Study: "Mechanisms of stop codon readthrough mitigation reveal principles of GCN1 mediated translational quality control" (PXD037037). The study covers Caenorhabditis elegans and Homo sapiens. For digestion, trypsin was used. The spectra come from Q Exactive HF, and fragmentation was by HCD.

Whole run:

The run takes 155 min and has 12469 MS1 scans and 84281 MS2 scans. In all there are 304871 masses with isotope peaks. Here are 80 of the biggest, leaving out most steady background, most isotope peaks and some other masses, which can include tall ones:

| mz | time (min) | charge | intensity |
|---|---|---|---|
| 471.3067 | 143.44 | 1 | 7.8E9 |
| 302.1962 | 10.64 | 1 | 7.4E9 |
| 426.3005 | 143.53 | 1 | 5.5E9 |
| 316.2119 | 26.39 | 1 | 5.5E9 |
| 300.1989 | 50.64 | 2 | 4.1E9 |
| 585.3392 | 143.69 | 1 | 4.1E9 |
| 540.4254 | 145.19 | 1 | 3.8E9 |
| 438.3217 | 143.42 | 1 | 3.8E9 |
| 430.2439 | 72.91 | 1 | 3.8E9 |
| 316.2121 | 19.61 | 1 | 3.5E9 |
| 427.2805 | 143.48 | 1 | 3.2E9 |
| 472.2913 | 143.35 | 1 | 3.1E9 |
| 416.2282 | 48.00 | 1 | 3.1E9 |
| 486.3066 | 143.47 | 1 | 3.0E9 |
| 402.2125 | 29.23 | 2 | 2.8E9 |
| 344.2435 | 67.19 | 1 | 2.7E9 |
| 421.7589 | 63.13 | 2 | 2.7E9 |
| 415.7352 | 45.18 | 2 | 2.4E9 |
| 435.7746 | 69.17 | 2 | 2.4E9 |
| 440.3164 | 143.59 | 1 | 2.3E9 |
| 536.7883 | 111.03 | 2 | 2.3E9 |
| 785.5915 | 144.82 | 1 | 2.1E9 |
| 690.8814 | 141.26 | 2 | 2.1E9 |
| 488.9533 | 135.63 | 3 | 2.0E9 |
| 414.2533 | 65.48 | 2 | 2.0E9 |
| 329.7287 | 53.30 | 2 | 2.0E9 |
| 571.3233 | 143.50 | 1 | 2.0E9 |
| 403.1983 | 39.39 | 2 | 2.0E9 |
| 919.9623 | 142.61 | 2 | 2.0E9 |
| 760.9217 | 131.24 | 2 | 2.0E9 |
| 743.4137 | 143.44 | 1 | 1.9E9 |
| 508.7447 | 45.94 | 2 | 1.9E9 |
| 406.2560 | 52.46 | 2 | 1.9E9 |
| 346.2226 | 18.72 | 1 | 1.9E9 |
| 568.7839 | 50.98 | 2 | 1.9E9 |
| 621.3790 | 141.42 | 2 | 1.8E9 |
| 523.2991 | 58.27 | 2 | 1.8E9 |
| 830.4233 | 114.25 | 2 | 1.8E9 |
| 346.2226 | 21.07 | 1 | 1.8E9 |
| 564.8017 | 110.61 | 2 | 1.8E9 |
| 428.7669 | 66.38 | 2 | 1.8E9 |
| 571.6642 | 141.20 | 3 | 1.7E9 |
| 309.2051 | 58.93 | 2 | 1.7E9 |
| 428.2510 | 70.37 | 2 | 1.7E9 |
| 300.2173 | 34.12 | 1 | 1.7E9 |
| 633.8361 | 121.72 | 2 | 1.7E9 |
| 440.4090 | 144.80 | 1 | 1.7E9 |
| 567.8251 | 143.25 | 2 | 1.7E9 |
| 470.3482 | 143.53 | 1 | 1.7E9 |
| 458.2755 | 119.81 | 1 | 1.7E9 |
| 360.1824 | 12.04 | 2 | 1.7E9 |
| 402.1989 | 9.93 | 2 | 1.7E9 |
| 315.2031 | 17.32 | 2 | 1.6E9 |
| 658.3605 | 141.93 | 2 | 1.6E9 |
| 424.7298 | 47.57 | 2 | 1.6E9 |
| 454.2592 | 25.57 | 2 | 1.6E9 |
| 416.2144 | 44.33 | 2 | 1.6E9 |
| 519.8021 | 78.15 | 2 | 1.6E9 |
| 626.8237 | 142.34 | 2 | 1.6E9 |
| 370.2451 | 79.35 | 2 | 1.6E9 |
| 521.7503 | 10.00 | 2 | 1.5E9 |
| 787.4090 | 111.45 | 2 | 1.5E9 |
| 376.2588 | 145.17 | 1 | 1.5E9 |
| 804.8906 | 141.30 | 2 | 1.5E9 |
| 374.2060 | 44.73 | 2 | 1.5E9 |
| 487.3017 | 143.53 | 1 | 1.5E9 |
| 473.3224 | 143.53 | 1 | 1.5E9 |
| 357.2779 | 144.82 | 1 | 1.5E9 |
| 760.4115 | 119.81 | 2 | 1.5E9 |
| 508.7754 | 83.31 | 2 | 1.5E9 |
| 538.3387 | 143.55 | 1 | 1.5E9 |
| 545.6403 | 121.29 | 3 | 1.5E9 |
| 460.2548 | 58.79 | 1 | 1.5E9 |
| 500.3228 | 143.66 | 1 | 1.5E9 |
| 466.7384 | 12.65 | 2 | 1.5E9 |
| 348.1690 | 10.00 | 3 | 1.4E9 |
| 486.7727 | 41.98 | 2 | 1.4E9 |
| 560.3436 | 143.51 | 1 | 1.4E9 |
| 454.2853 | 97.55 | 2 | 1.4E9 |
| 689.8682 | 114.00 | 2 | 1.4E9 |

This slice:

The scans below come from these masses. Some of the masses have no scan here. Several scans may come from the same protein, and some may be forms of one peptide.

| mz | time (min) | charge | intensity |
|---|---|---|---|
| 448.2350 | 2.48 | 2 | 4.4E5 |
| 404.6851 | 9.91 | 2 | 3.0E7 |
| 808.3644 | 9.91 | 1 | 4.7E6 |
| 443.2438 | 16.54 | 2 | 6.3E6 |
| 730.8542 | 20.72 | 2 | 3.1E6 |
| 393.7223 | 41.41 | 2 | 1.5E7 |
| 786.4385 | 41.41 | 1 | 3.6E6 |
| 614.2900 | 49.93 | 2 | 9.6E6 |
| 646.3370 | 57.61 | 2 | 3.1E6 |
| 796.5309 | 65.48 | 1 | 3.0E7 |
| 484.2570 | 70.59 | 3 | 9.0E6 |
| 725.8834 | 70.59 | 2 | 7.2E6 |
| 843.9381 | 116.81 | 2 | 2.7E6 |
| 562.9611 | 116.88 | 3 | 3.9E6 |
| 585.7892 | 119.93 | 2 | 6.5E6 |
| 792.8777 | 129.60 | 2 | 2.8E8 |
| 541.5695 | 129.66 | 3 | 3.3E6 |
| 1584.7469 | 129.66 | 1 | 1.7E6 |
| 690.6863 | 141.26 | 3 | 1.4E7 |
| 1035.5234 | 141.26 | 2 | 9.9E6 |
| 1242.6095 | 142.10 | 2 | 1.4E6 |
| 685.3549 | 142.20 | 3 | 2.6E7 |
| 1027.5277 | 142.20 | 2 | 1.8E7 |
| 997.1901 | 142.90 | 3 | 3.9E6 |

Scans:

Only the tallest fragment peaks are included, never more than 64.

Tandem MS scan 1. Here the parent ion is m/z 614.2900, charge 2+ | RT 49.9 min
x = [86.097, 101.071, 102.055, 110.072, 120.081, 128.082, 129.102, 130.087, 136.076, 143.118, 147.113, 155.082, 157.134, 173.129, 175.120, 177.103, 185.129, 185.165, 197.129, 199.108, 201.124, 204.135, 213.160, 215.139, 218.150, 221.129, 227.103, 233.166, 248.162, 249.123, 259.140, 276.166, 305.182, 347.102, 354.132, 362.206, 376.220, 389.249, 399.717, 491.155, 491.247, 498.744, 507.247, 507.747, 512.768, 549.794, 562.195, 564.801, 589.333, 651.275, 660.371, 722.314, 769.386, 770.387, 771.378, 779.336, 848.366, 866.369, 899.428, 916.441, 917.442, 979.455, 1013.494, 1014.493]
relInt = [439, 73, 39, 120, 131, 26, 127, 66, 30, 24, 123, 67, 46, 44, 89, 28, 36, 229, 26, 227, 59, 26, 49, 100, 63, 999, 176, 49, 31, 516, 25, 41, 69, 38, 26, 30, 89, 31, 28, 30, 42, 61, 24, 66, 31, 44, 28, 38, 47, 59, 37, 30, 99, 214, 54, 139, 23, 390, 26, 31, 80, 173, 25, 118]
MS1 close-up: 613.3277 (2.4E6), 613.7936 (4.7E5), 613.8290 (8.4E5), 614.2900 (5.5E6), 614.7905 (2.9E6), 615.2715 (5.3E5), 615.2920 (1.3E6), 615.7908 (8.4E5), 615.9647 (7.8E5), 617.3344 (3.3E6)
Matched peaks:
- y1+, 147.113
- y2+, 218.150
- y3+, 305.182
- y4+, 376.220
- y5+, 491.247
- y6+, 651.275
- y7+, 722.314
- y8+, 779.336
- y9+, 866.369
- y10+, 979.455
- b2+, 249.123
- b3+, 362.206
- y1-H2O+, 129.102
- y1-NH3+, 130.087
- y2-NH3+, 201.124
- y9-H2O+, 848.366
- a2+, 221.129
- int. AC[Carbamidomethyl]D, 347.102
- immonium L/I, 86.097
- immonium F, 120.081
Candidate: TFISGAC[Carbamidomethyl]DASAK (0.99)

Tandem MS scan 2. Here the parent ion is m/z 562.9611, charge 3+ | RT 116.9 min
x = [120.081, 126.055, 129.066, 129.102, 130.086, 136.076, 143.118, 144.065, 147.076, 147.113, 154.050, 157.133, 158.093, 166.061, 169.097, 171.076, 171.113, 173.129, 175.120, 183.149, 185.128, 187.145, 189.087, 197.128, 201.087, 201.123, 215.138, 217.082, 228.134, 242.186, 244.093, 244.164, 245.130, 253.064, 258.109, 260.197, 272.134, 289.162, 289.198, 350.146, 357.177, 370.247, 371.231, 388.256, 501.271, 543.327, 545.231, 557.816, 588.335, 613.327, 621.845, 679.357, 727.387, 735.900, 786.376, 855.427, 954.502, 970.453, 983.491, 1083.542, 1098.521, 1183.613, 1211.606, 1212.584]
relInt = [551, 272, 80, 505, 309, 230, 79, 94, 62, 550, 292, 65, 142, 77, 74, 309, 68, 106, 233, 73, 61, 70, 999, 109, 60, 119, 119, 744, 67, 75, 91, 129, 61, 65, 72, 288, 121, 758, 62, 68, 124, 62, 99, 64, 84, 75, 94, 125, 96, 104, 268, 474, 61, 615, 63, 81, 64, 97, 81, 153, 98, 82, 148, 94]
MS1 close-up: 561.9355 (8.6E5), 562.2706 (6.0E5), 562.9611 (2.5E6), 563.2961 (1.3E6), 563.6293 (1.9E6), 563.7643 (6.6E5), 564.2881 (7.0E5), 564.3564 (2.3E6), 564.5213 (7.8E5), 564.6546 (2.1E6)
Matched peaks:
- y1+, 147.113
- y2+, 260.197
- y3+, 388.256
- y5+, 588.335
- y8++, 501.271
- y9++, 557.816
- y10++, 621.845
- y11++, 679.357
- y12++, 735.900
- b2+, 217.082
- y1-H2O+, 129.102
- y1-NH3+, 130.086
- y2-H2O+, 242.186
- y3-H2O+, 370.247
- y3-NH3+, 371.231
- y10-NH3++, 613.327
- y12-NH3++, 727.387
- a2+, 189.087
- int. EA, 201.087
- int. DQ, 244.093
- int. QE, 258.109
- int. LDQ, 357.177
Candidate: SELDQLRQEAEQLK (0.99)

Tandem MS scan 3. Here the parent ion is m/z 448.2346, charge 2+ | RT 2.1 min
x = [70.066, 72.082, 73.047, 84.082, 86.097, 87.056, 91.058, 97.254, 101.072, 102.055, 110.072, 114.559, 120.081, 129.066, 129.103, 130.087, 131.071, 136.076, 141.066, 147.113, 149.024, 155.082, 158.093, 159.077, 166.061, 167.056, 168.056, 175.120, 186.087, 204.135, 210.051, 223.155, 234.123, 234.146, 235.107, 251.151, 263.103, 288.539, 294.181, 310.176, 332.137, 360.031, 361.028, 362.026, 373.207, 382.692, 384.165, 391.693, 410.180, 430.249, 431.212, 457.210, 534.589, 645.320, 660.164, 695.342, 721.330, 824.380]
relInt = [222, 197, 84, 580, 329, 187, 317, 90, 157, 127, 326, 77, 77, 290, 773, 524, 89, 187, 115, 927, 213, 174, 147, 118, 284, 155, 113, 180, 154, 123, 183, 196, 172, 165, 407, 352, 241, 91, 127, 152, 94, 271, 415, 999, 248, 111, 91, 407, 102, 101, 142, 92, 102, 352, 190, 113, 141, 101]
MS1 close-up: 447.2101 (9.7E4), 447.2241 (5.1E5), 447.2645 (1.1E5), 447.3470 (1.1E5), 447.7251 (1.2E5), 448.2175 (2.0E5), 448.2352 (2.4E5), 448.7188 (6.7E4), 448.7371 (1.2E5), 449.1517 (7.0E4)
Matched peaks: none
Candidate: unknown

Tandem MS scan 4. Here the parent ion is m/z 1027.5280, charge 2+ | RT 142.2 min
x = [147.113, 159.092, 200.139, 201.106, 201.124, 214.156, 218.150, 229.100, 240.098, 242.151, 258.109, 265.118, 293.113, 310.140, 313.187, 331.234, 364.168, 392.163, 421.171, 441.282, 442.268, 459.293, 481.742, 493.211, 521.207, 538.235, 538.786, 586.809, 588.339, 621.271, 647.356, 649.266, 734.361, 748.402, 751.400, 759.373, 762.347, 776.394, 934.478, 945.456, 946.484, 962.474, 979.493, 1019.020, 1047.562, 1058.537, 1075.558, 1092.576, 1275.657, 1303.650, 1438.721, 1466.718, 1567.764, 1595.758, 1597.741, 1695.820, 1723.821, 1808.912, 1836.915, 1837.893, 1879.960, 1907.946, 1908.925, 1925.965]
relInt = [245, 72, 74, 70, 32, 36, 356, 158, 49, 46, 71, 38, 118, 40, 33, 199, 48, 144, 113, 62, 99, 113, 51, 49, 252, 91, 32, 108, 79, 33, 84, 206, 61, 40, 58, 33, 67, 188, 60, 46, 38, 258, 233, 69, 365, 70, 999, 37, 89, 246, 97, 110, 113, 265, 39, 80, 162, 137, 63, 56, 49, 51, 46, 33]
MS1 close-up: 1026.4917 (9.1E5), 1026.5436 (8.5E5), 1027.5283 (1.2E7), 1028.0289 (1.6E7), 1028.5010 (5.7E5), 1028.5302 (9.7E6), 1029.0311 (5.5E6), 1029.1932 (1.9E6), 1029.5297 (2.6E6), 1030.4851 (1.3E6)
Matched peaks:
- y1+, 147.113
- y2+, 218.150
- y3+, 331.234
- y4+, 459.293
- y5+, 588.339
- y6+, 751.400
- y8+, 979.493
- y9+, 1092.576
- b5+, 647.356
- b6+, 776.394
- b7+, 962.474
- b8+, 1075.558
- b9++, 586.809
- b10+, 1303.650
- b11+, 1466.718
- b12+, 1595.758
- b13+, 1723.821
- b14+, 1836.915
- b15+, 1907.946
- y2-H2O+, 200.139
- y2-NH3+, 201.124
- y4-H2O+, 441.282
- y4-NH3+, 442.268
- b6-NH3+, 759.373
- b7-NH3+, 945.456
- b8-NH3+, 1058.537
- a6+, 748.402
- a7+, 934.478
- a8+, 1047.562
- a10+, 1275.657
- a11+, 1438.721
- a12+, 1567.764
- a13+, 1695.820
- a14+, 1808.912
- prec-NH3++, 1019.020
- int. PM-CO, 201.106
- int. QL-CO, 214.156
- int. PM, 229.100
- int. EQ-H2O, 240.098
- int. QL, 242.151
- int. EQ, 258.109
- int. YE-CO, 265.118
- int. YE, 293.113
- int. QLA, 313.187
- int. PMY, 392.163
- int. YEQ, 421.171
- int. PMYE, 521.207
- int. PMYEQ, 649.266
- int. PMYEQL, 762.347
- immonium W, 159.092
Candidate: RLTFEEWLPMYEQLAK (0.99)

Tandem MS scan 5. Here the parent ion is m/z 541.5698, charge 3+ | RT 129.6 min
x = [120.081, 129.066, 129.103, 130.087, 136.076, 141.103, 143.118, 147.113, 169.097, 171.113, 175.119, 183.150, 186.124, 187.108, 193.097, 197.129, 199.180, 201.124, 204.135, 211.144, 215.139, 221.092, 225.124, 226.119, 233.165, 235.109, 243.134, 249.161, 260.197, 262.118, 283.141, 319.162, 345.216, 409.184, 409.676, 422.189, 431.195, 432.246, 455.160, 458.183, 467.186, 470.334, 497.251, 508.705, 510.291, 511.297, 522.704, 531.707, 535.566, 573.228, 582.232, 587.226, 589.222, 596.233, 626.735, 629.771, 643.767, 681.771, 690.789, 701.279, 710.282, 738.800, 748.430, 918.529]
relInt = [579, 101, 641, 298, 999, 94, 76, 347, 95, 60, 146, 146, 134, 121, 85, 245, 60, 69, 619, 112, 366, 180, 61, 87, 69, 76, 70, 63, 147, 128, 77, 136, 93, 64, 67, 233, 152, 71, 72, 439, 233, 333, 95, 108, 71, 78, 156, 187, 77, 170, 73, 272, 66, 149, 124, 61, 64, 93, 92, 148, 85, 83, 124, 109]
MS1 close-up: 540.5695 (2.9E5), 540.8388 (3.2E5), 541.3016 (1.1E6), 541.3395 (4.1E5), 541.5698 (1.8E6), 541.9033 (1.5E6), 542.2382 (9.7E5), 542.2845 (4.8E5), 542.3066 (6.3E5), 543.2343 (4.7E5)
Matched peaks:
- y1+, 147.113
- y2+, 204.135
- y3+, 319.162
- y4+, 432.246
- y11++, 690.789
- b2+, 243.134
- y1-H2O+, 129.103
- y1-NH3+, 130.087
- y2-H2O+, 186.124
- y2-NH3+, 187.108
- b2-H2O+, 225.124
- a2+, 215.139
- prec-H2O+++, 535.566
- immonium F, 120.081
- immonium Y, 136.076
Candidate: EIFNLYDEELDGK + a calcium ion in place of two protons (+37.947 Da) (site open) (0.40)

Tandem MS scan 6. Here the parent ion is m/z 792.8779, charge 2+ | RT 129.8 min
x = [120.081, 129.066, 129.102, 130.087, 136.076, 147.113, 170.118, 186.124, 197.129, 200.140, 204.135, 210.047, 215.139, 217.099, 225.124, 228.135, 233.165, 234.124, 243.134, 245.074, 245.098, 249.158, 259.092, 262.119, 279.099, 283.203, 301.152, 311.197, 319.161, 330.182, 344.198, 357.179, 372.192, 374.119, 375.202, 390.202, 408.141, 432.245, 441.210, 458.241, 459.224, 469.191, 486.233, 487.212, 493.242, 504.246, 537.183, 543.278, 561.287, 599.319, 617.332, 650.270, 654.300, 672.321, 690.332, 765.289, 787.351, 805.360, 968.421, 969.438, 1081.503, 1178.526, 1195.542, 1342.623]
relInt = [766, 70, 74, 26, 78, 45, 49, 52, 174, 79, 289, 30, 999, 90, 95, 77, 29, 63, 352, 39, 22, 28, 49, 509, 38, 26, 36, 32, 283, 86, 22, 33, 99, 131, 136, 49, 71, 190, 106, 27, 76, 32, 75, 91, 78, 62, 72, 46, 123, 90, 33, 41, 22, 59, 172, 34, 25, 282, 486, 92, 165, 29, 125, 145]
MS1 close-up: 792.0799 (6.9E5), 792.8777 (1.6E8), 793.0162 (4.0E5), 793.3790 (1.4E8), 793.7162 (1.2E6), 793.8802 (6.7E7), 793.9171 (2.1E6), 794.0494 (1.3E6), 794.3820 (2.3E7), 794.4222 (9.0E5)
Matched peaks:
- y1+, 147.113
- y2+, 204.135
- y3+, 319.161
- y4+, 432.245
- y5+, 561.287
- y6+, 690.332
- y7+, 805.360
- y8+, 968.421
- y9+, 1081.503
- y10+, 1195.542
- y11+, 1342.623
- b2+, 243.134
- b3+, 390.202
- b4+, 504.246
- b5+, 617.332
- y1-H2O+, 129.102
- y1-NH3+, 130.087
- y2-H2O+, 186.124
- y3-H2O+, 301.152
- y5-H2O+, 543.278
- y6-H2O+, 672.321
- y7-H2O+, 787.351
- y10-NH3+, 1178.526
- b2-H2O+, 225.124
- b3-H2O+, 372.192
- b4-H2O+, 486.233
- b5-H2O+, 599.319
- a2+, 215.139
- int. NL-CO, 200.140
- int. NL, 228.135
- int. FN-CO, 234.124
- int. EE, 259.092
- int. FN, 262.119
- int. YD, 279.099
- int. DEE, 374.119
- int. IFN, 375.202
- int. YDE, 408.141
- int. YDEE, 537.183
- immonium F, 120.081
- immonium Y, 136.076
Candidate: EIFNLYDEELDGK (0.99)

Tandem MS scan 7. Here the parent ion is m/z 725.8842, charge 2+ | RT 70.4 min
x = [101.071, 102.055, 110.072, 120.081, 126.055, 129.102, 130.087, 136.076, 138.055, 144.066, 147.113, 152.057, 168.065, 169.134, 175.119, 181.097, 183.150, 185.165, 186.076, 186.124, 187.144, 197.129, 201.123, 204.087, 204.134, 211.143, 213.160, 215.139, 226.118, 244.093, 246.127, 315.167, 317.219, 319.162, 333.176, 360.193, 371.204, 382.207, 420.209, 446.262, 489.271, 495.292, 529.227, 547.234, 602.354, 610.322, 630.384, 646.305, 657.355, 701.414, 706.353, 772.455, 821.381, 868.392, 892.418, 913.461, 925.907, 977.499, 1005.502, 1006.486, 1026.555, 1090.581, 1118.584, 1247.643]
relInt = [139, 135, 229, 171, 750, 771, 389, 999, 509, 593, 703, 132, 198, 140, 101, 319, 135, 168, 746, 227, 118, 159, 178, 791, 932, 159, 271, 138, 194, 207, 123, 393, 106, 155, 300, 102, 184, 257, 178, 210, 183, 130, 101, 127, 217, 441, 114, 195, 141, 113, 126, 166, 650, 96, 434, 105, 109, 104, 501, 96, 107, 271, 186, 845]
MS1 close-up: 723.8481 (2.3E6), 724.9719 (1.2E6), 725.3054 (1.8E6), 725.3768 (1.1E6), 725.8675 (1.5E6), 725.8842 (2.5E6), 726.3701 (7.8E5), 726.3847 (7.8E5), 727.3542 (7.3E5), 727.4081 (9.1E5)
Matched peaks:
- y1+, 147.113
- y2+, 204.134
- y3+, 333.176
- y4+, 446.262
- y6+, 630.384
- b3+, 371.204
- b6+, 706.353
- b7+, 821.381
- b8+, 892.418
- b9+, 1005.502
- b10+, 1118.584
- y1-H2O+, 129.102
- y1-NH3+, 130.087
- y2-H2O+, 186.124
- y3-H2O+, 315.167
- immonium E, 102.055
- immonium Y, 136.076
Candidate: RVDTYAN[Deamidated]ALLEGK (0.99)

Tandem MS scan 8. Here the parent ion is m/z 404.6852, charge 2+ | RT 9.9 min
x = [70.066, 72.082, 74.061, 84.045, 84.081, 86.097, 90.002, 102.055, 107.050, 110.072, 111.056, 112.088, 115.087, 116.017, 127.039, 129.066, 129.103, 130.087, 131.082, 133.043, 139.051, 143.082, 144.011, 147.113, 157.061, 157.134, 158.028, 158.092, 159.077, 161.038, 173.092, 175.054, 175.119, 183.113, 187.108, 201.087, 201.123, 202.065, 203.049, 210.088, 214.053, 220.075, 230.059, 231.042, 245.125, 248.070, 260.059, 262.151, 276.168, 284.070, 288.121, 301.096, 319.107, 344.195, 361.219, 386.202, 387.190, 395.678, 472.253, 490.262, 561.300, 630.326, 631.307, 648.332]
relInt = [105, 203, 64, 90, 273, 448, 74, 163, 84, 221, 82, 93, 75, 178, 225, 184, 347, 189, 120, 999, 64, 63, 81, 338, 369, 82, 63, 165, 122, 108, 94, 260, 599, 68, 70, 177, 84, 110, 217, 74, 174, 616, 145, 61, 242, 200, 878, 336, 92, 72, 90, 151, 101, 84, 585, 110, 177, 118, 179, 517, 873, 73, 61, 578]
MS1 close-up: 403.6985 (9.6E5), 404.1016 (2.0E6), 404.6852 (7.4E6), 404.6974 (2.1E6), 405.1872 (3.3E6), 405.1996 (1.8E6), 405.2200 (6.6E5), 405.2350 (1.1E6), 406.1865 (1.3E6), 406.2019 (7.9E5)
Matched peaks:
- y1+, 175.119
- y2+, 262.151
- y3+, 361.219
- y4+, 490.262
- y5+, 561.300
- y6+, 648.332
- b2+, 248.070
- b3+, 319.107
- y1-NH3+, 158.092
- y2-NH3+, 245.125
- y3-NH3+, 344.195
- y4-H2O+, 472.253
- y6-H2O+, 630.326
- y6-NH3+, 631.307
- b2-H2O+, 230.059
- b3-H2O+, 301.096
- a1+, 133.043
- a2+, 220.075
- prec-H2O++, 395.678
- int. SA-CO, 131.082
- int. SA, 159.077
- int. AE-CO, 173.092
- int. VS, 187.108
- int. AE, 201.087
- int. SAE, 288.121
- int. SAEV, 387.190
- immonium V, 72.082
- immonium E-H2O, 84.045
- immonium E, 102.055
- immonium R-NH3, 112.088
Candidate: C[Carbamidomethyl]SAEVSR (0.99)

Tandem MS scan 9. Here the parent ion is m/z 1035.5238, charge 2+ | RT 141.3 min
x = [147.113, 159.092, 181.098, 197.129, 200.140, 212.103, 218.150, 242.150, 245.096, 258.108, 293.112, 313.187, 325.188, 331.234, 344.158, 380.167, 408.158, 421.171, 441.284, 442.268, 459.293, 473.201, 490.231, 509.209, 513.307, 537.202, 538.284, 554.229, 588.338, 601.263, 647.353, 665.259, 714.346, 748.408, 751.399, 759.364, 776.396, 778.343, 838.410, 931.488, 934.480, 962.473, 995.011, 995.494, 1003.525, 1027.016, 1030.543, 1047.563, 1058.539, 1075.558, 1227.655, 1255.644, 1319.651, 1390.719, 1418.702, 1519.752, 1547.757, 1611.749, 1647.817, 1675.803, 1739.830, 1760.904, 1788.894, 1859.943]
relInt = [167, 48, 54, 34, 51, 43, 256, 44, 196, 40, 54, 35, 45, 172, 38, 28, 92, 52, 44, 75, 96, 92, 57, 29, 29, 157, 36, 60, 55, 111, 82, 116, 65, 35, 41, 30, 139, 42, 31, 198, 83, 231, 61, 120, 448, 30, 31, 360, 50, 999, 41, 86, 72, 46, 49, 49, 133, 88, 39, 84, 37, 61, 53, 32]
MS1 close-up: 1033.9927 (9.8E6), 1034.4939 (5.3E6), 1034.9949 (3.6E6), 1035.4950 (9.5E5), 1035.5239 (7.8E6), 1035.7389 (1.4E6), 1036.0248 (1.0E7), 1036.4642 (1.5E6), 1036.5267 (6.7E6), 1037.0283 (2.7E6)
Relative to scan 4, this peptide measures about 15.99 Da heavier. The peaks in common include that scan's b7+, b8+, y1+, y2+, y3+, y4+, y5+ and y6+. Moved by the same mass: scan 4's b10+ to 1319.651, b12+ to 1611.749, y8+ to 995.494.
Matched peaks:
- y1+, 147.113
- y2+, 218.150
- y3+, 331.234
- y4+, 459.293
- y5+, 588.338
- y6+, 751.399
- y8+, 995.494
- b5+, 647.353
- b6+, 776.396
- b7+, 962.473
- b8+, 1075.558
- b8++, 538.284
- b10+, 1319.651
- b12+, 1611.749
- y2-H2O+, 200.140
- y4-H2O+, 441.284
- y4-NH3+, 442.268
- y8-CH4SO+, 931.488
- b6-NH3+, 759.364
- b8-NH3+, 1058.539
- b10-CH4SO+, 1255.644
- b12-CH4SO+, 1547.757
- b13-CH4SO+, 1675.803
- b14-CH4SO+, 1788.894
- b15-CH4SO+, 1859.943
- a7+, 934.480
- a8+, 1047.563
- prec-CH4SO++, 1003.525
- prec-NH3++, 1027.016
- int. QL, 242.150
- int. PM[Oxidation], 245.096
- int. EQ, 258.108
- int. YE, 293.112
- int. QLA, 313.187
- int. PM[Oxidation]Y, 408.158
- int. YEQ, 421.171
- int. PM[Oxidation]YE, 537.202
- int. PM[Oxidation]YEQ, 665.259
- int. PM[Oxidation]YEQL, 778.343
- immonium W, 159.092
Candidate: RLTFEEWLPM[Oxidation]YEQLAK (0.99)

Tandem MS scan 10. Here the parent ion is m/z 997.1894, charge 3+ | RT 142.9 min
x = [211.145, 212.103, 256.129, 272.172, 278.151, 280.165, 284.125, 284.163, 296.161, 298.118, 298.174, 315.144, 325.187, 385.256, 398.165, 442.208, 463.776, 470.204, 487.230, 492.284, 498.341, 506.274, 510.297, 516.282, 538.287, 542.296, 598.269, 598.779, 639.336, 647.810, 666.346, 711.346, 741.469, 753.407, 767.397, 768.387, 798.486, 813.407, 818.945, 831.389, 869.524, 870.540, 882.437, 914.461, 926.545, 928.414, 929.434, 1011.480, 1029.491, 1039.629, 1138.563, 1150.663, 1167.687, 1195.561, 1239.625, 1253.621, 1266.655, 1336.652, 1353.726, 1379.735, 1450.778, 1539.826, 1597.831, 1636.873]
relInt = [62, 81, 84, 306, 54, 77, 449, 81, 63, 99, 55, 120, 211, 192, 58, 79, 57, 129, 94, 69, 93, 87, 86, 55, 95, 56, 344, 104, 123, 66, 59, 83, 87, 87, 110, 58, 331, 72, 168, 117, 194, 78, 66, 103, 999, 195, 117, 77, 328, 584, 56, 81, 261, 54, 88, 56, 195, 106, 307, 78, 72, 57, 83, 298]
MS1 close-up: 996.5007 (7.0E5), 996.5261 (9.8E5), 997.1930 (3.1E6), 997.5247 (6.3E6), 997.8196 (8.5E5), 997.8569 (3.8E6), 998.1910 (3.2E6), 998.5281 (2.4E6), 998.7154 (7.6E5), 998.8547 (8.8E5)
Matched peaks:
- y2+, 272.172
- y3+, 385.256
- y4+, 498.341
- y6+, 741.469
- y7+, 798.486
- y8+, 869.524
- y9+, 926.545
- y9++, 463.776
- y10+, 1039.629
- y11+, 1167.687
- y14+, 1539.826
- y15+, 1636.873
- y15++, 818.945
- b3+, 296.161
- b5+, 510.297
- b6+, 639.336
- b7+, 767.397
- b8+, 914.461
- b9+, 1029.491
- b11+, 1239.625
- y11-NH3+, 1150.663
- b3-H2O+, 278.151
- b5-H2O+, 492.284
- b9-H2O+, 1011.480
- b12-NH3+, 1336.652
- int. PL, 211.145
- int. NP, 212.103
- int. PGE, 284.125
- int. WQ, 315.144
- int. PLN, 325.187
- int. PGEW, 470.204
- int. PPTLE, 538.287
- int. PPTLEQ, 666.346
- int. PGEWQL, 711.346
Candidate: TPPTLEQFDPLNPGEWQLGAGGK[Carboxymethyl]ILPR (0.75)

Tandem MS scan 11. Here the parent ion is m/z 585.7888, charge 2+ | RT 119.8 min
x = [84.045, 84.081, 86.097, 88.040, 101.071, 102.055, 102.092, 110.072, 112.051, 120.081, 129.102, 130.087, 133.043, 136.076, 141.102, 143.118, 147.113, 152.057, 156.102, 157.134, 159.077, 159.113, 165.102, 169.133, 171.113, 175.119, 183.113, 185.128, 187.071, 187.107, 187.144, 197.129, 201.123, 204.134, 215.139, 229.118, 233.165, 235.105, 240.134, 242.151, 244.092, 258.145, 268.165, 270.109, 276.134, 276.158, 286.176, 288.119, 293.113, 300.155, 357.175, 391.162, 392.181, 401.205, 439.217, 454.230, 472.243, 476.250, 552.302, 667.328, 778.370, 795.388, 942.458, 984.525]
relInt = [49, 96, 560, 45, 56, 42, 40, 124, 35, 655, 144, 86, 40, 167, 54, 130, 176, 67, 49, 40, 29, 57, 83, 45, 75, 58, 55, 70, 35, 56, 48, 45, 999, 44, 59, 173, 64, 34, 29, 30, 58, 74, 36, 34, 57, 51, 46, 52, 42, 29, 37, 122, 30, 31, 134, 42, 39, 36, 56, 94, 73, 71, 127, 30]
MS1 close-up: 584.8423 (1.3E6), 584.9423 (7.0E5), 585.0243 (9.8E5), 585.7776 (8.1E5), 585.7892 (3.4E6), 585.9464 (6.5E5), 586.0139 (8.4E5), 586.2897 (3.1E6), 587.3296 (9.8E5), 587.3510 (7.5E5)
Matched peaks:
- y1+, 147.113
- y2+, 276.158
- y3+, 439.217
- y4+, 552.302
- y5+, 667.328
- y6+, 795.388
- y7+, 942.458
- b2+, 229.118
- y1-H2O+, 129.102
- y1-NH3+, 130.087
- y2-H2O+, 258.145
- a1+, 88.040
- a2+, 201.123
- int. QD, 244.092
- int. FQ, 276.134
- int. YE, 293.113
- int. QDI, 357.175
- int. FQD, 391.162
- int. DIY, 392.181
- immonium E-H2O, 84.045
- immonium K-NH3, 84.081
- immonium L/I, 86.097
- immonium Q, 101.071
- immonium E, 102.055
- immonium F, 120.081
- immonium Y, 136.076
Candidate: DIFQDIYEK (0.99)

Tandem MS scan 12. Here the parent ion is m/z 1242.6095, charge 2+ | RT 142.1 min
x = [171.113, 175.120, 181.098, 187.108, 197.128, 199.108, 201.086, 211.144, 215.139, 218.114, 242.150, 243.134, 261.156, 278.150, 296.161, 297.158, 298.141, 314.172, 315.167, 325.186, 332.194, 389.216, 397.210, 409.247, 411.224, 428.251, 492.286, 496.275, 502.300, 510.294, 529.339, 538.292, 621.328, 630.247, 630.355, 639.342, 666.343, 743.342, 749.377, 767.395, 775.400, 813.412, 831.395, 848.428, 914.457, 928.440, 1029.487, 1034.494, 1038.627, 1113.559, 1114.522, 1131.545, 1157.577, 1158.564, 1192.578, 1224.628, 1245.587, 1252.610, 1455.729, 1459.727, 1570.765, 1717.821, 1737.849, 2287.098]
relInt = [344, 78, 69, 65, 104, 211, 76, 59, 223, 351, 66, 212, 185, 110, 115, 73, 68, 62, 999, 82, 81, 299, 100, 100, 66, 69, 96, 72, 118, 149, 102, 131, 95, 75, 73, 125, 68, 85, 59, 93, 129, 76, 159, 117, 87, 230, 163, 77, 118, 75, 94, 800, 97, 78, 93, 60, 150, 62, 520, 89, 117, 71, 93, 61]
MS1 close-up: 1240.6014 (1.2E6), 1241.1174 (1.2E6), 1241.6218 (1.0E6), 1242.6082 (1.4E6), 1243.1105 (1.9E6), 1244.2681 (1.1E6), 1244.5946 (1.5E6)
Matched peaks:
- y3+, 261.156
- y4+, 332.194
- y5+, 389.216
- y6+, 502.300
- y7+, 630.355
- y8+, 848.428
- y10+, 1034.494
- y11+, 1131.545
- y12+, 1245.587
- y14+, 1455.729
- y15+, 1570.765
- y16+, 1717.821
- b2+, 199.108
- b3+, 296.161
- b4+, 397.210
- b5+, 510.294
- b6+, 639.342
- b7+, 767.395
- b8+, 914.457
- b9+, 1029.487
- y2-NH3+, 187.108
- y4-NH3+, 315.167
- y8-NH3+, 831.395
- y11-NH3+, 1114.522
- b2-H2O+, 181.098
- b3-H2O+, 278.150
- b5-H2O+, 492.286
- b6-H2O+, 621.328
- b7-H2O+, 749.377
- a2+, 171.113
- int. TL-H2O, 197.128
- int. PL, 211.144
- int. TL, 215.139
- int. QL, 242.150
- int. LE, 243.134
- int. PLN, 325.186
- int. PPTL, 409.247
- int. PPTLE, 538.292
- int. PPTLEQ, 666.343
- int. PGEW[Dioxidation]QL, 743.342
Candidate: TPPTLEQFDPLNPGEW[Dioxidation]QLGAGGK (0.90)

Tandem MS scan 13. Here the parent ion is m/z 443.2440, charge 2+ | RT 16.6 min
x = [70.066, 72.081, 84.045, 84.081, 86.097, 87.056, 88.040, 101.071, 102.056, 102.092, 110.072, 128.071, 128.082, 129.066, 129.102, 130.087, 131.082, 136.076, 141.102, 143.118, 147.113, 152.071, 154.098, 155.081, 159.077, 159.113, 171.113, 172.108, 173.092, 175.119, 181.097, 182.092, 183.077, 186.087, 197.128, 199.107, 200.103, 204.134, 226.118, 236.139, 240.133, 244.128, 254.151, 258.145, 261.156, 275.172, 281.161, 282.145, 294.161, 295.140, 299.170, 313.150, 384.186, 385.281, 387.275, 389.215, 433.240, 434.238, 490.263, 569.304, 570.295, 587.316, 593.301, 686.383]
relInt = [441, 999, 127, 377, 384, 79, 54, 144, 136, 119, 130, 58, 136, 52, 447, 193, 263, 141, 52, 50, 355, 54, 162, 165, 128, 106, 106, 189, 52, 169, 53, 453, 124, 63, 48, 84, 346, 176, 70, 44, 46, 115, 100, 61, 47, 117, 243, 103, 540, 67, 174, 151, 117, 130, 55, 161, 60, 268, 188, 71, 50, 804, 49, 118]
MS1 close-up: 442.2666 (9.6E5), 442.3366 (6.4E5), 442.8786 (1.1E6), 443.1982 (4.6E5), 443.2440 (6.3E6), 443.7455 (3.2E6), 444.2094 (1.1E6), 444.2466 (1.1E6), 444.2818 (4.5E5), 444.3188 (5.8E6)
Matched peaks:
- y1+, 147.113
- y2+, 204.134
- y3+, 275.172
- y4+, 389.215
- y5+, 490.263
- y6+, 587.316
- y6++, 294.161
- y7+, 686.383
- b2+, 200.103
- b3+, 299.170
- y1-H2O+, 129.102
- y1-NH3+, 130.087
- y3-NH3+, 258.145
- y6-H2O+, 569.304
- b2-H2O+, 182.092
- b2-NH3+, 183.077
- b3-H2O+, 281.161
- b3-NH3+, 282.145
- b6-H2O+, 593.301
- a1+, 101.071
- a2+, 172.108
- prec-H2O++, 434.238
- int. AG, 129.066
- int. AV-CO, 143.118
- int. AV, 171.113
- int. PT-H2O, 181.097
- int. NA, 186.087
- int. VP, 197.128
- int. PT, 199.107
- int. PTN-H2O, 295.140
- int. PTN, 313.150
- int. PTNA, 384.186
- immonium P, 70.066
- immonium V, 72.081
- immonium Q-NH3, 84.045
- immonium K-NH3, 84.081
- immonium N, 87.056
Candidate: QAVPTNAGK (0.99)

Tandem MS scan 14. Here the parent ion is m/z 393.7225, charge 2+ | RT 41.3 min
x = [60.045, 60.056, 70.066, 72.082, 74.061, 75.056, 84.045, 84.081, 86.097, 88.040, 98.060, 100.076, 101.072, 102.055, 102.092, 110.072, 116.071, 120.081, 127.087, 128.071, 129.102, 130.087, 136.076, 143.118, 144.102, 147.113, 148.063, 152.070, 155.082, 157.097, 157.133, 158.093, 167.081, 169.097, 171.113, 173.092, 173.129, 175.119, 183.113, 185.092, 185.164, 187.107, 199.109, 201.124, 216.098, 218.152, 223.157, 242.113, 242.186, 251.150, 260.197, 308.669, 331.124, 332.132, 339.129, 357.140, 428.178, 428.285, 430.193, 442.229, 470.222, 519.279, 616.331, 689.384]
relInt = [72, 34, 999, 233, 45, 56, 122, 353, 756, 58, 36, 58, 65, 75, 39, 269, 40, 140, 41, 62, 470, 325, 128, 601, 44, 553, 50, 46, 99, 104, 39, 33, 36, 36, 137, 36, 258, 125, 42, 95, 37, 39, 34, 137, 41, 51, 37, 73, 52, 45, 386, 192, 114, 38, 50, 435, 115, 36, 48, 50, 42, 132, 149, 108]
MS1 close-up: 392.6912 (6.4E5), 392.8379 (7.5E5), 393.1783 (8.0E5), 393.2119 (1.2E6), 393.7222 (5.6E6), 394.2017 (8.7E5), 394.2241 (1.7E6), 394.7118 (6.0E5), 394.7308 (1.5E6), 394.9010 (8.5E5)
Matched peaks:
- y1+, 147.113
- y2+, 260.197
- y6+, 689.384
- b2+, 185.092
- b4+, 428.178
- y1-H2O+, 129.102
- y1-NH3+, 130.087
- y2-H2O+, 242.186
- b2-H2O+, 167.081
- a2+, 157.097
- int. SQ, 216.098
- int. SQD, 331.124
- int. SQDV, 430.193
- immonium S, 60.045
- immonium P, 70.066
- immonium V, 72.082
- immonium Q-NH3, 84.045
- immonium K-NH3, 84.081
- immonium L/I, 86.097
- immonium D, 88.040
- immonium Q, 101.072
Candidate: PSQDVLK (0.95)

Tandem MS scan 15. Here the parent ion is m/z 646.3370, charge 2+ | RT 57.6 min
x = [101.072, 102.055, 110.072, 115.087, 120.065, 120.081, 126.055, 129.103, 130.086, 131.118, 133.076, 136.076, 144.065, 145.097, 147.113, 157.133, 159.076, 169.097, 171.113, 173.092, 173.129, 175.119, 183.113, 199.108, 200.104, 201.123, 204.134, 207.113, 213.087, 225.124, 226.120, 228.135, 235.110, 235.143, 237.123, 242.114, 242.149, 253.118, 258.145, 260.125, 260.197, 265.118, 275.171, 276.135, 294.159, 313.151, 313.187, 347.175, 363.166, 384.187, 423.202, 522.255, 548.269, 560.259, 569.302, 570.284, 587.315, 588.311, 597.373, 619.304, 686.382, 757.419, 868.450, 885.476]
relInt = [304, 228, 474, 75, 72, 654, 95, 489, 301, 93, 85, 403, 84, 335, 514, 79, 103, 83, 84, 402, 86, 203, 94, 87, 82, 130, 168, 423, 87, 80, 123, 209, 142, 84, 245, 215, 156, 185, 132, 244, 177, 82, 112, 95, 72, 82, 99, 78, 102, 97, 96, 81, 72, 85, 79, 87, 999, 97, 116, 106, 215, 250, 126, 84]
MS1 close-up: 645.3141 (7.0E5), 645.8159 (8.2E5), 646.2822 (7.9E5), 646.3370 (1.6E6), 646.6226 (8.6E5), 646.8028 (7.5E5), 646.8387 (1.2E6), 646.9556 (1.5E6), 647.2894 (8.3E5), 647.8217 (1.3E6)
Relative to scan 13, the neutral mass is about 406.19 Da heavier. Shared peaks include that scan's y1+, y2+, y3+, y6+, y6++ and y7+.
Matched peaks:
- y1+, 147.113
- y2+, 204.134
- y3+, 275.171
- y6+, 587.315
- y6++, 294.159
- y7+, 686.382
- y8+, 757.419
- y9+, 885.476
- b2+, 173.092
- b3+, 260.125
- y1-H2O+, 129.103
- y1-NH3+, 130.086
- y3-NH3+, 258.145
- y6-H2O+, 569.302
- y6-NH3+, 570.284
- y9-NH3+, 868.450
- b3-H2O+, 242.114
- a2+, 145.097
- int. AS, 159.076
- int. AV, 171.113
- int. PT, 199.108
- int. QA, 200.104
- int. FQ, 276.135
- int. PTN, 313.151
- int. SFQ, 363.166
- int. PTNA, 384.187
- immonium Q, 101.072
- immonium F, 120.081
Candidate: TASFQAVPTNAGK (0.99)

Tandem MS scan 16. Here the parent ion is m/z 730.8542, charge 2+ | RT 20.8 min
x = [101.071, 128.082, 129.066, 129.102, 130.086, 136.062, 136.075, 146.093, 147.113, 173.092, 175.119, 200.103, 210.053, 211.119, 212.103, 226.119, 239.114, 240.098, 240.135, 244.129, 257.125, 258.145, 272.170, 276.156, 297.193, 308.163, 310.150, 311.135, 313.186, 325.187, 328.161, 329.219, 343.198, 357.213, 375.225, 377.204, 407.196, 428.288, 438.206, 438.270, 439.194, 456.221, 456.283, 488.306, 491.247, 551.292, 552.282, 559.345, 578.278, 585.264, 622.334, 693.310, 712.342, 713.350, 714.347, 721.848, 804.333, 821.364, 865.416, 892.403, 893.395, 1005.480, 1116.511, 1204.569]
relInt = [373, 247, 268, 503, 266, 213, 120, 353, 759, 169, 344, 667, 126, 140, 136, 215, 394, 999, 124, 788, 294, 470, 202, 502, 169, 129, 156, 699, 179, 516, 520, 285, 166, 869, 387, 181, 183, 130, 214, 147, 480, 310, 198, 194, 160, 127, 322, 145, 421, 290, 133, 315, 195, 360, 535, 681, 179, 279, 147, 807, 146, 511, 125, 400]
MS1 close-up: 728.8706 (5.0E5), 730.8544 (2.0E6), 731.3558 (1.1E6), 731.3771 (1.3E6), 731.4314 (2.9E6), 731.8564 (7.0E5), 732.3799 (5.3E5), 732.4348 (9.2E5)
Matched peaks:
- y1+, 147.113
- y2+, 276.156
- y3+, 377.204
- y4+, 491.247
- y5+, 578.278
- y6+, 693.310
- y7+, 821.364
- y8+, 892.403
- y9+, 1005.480
- y11+, 1204.569
- b2+, 257.125
- b3+, 328.161
- b4+, 456.221
- y1-H2O+, 129.102
- y1-NH3+, 130.086
- y2-H2O+, 258.145
- y7-NH3+, 804.333
- y10-NH3+, 1116.511
- b2-H2O+, 239.114
- b2-NH3+, 240.098
- b3-H2O+, 310.150
- b3-NH3+, 311.135
- b4-H2O+, 438.206
- b4-NH3+, 439.194
- b5-H2O+, 551.292
- b5-NH3+, 552.282
- b6-H2O+, 622.334
- b8-H2O+, 865.416
- a1+, 101.071
- prec-H2O++, 721.848
- int. QA, 200.103
- int. AQL, 313.186
Candidate: QQAQLAQDSNTEK (0.99)

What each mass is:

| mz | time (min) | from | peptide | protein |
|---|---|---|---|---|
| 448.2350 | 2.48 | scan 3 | no label | - |
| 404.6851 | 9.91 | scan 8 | C[Carbamidomethyl]SAEVSR | F14E5.2 |
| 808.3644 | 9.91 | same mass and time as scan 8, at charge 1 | C[Carbamidomethyl]SAEVSR | F14E5.2 |
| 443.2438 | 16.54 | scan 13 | QAVPTNAGK | kdp-1 |
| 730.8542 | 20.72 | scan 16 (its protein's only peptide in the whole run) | QQAQLAQDSNTEK | NADH dehydrogenase [ubiquinone] 1 alpha subcomplex subunit 12 (E8MDW0) (rests on one peptide) |
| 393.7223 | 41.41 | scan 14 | PSQDVLK | mlc-3 |
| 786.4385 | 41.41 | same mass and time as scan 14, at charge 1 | PSQDVLK | mlc-3 |
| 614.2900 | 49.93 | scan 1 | TFISGAC[Carbamidomethyl]DASAK | gpb-1 |
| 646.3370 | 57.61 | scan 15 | TASFQAVPTNAGK | kdp-1 |
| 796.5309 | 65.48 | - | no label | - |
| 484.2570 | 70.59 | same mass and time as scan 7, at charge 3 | RVDTYAN[Deamidated]ALLEGK | kdp-1 |
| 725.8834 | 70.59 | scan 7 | RVDTYAN[Deamidated]ALLEGK | kdp-1 |
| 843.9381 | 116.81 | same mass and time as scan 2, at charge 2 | SELDQLRQEAEQLK | gpb-1 (or a close relative) |
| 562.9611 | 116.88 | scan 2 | SELDQLRQEAEQLK | gpb-1 (or a close relative) |
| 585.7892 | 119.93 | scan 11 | DIFQDIYEK | idh-2 |
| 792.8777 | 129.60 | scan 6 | EIFNLYDEELDGK | mlc-3 |
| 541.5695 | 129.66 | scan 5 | EIFNLYDEELDGK and a calcium ion in place of two protons (+37.947 Da), position not fixed by the fragments (only a guess) | mlc-3, if the peptide is right |
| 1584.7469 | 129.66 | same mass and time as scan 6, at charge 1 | EIFNLYDEELDGK | mlc-3 |
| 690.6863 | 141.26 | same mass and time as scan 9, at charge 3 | RLTFEEWLPM[Oxidation]YEQLAK | mlc-3 |
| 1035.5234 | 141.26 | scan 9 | RLTFEEWLPM[Oxidation]YEQLAK | mlc-3 |
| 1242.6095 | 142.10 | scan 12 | TPPTLEQFDPLNPGEW[Dioxidation]QLGAGGK | kdp-1 |
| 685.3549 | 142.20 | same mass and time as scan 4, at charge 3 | RLTFEEWLPMYEQLAK | mlc-3 |
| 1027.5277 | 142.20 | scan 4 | RLTFEEWLPMYEQLAK | mlc-3 |
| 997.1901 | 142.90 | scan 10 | TPPTLEQFDPLNPGEWQLGAGGK[Carboxymethyl]ILPR (uncertain) | kdp-1, if the peptide is right |

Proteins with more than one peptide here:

- Scans 1 and 2: 2 peptides of Guanine nucleotide-binding protein subunit beta-1 (gpb-1, P17343). These scans cover residues 2-15 and 198-209 of its 340 residues. 1 of the peptides could also come from a close relative.
- Scans 4, 6, 9 and 14: 3 peptides of Myosin, essential light chain (mlc-3, P53014). These scans cover residues 4-23 and 60-75 of its 153 residues. Scan 5 may belong here too.
- Scans 7, 12, 13 and 15: 4 peptides of KASH (Klarsicht/ANC-1/Syne Homology) Domain Protein (kdp-1, Q95PZ1). These scans cover residues 18-53 and 82-94 of its 145 residues. Scan 10 may belong here too.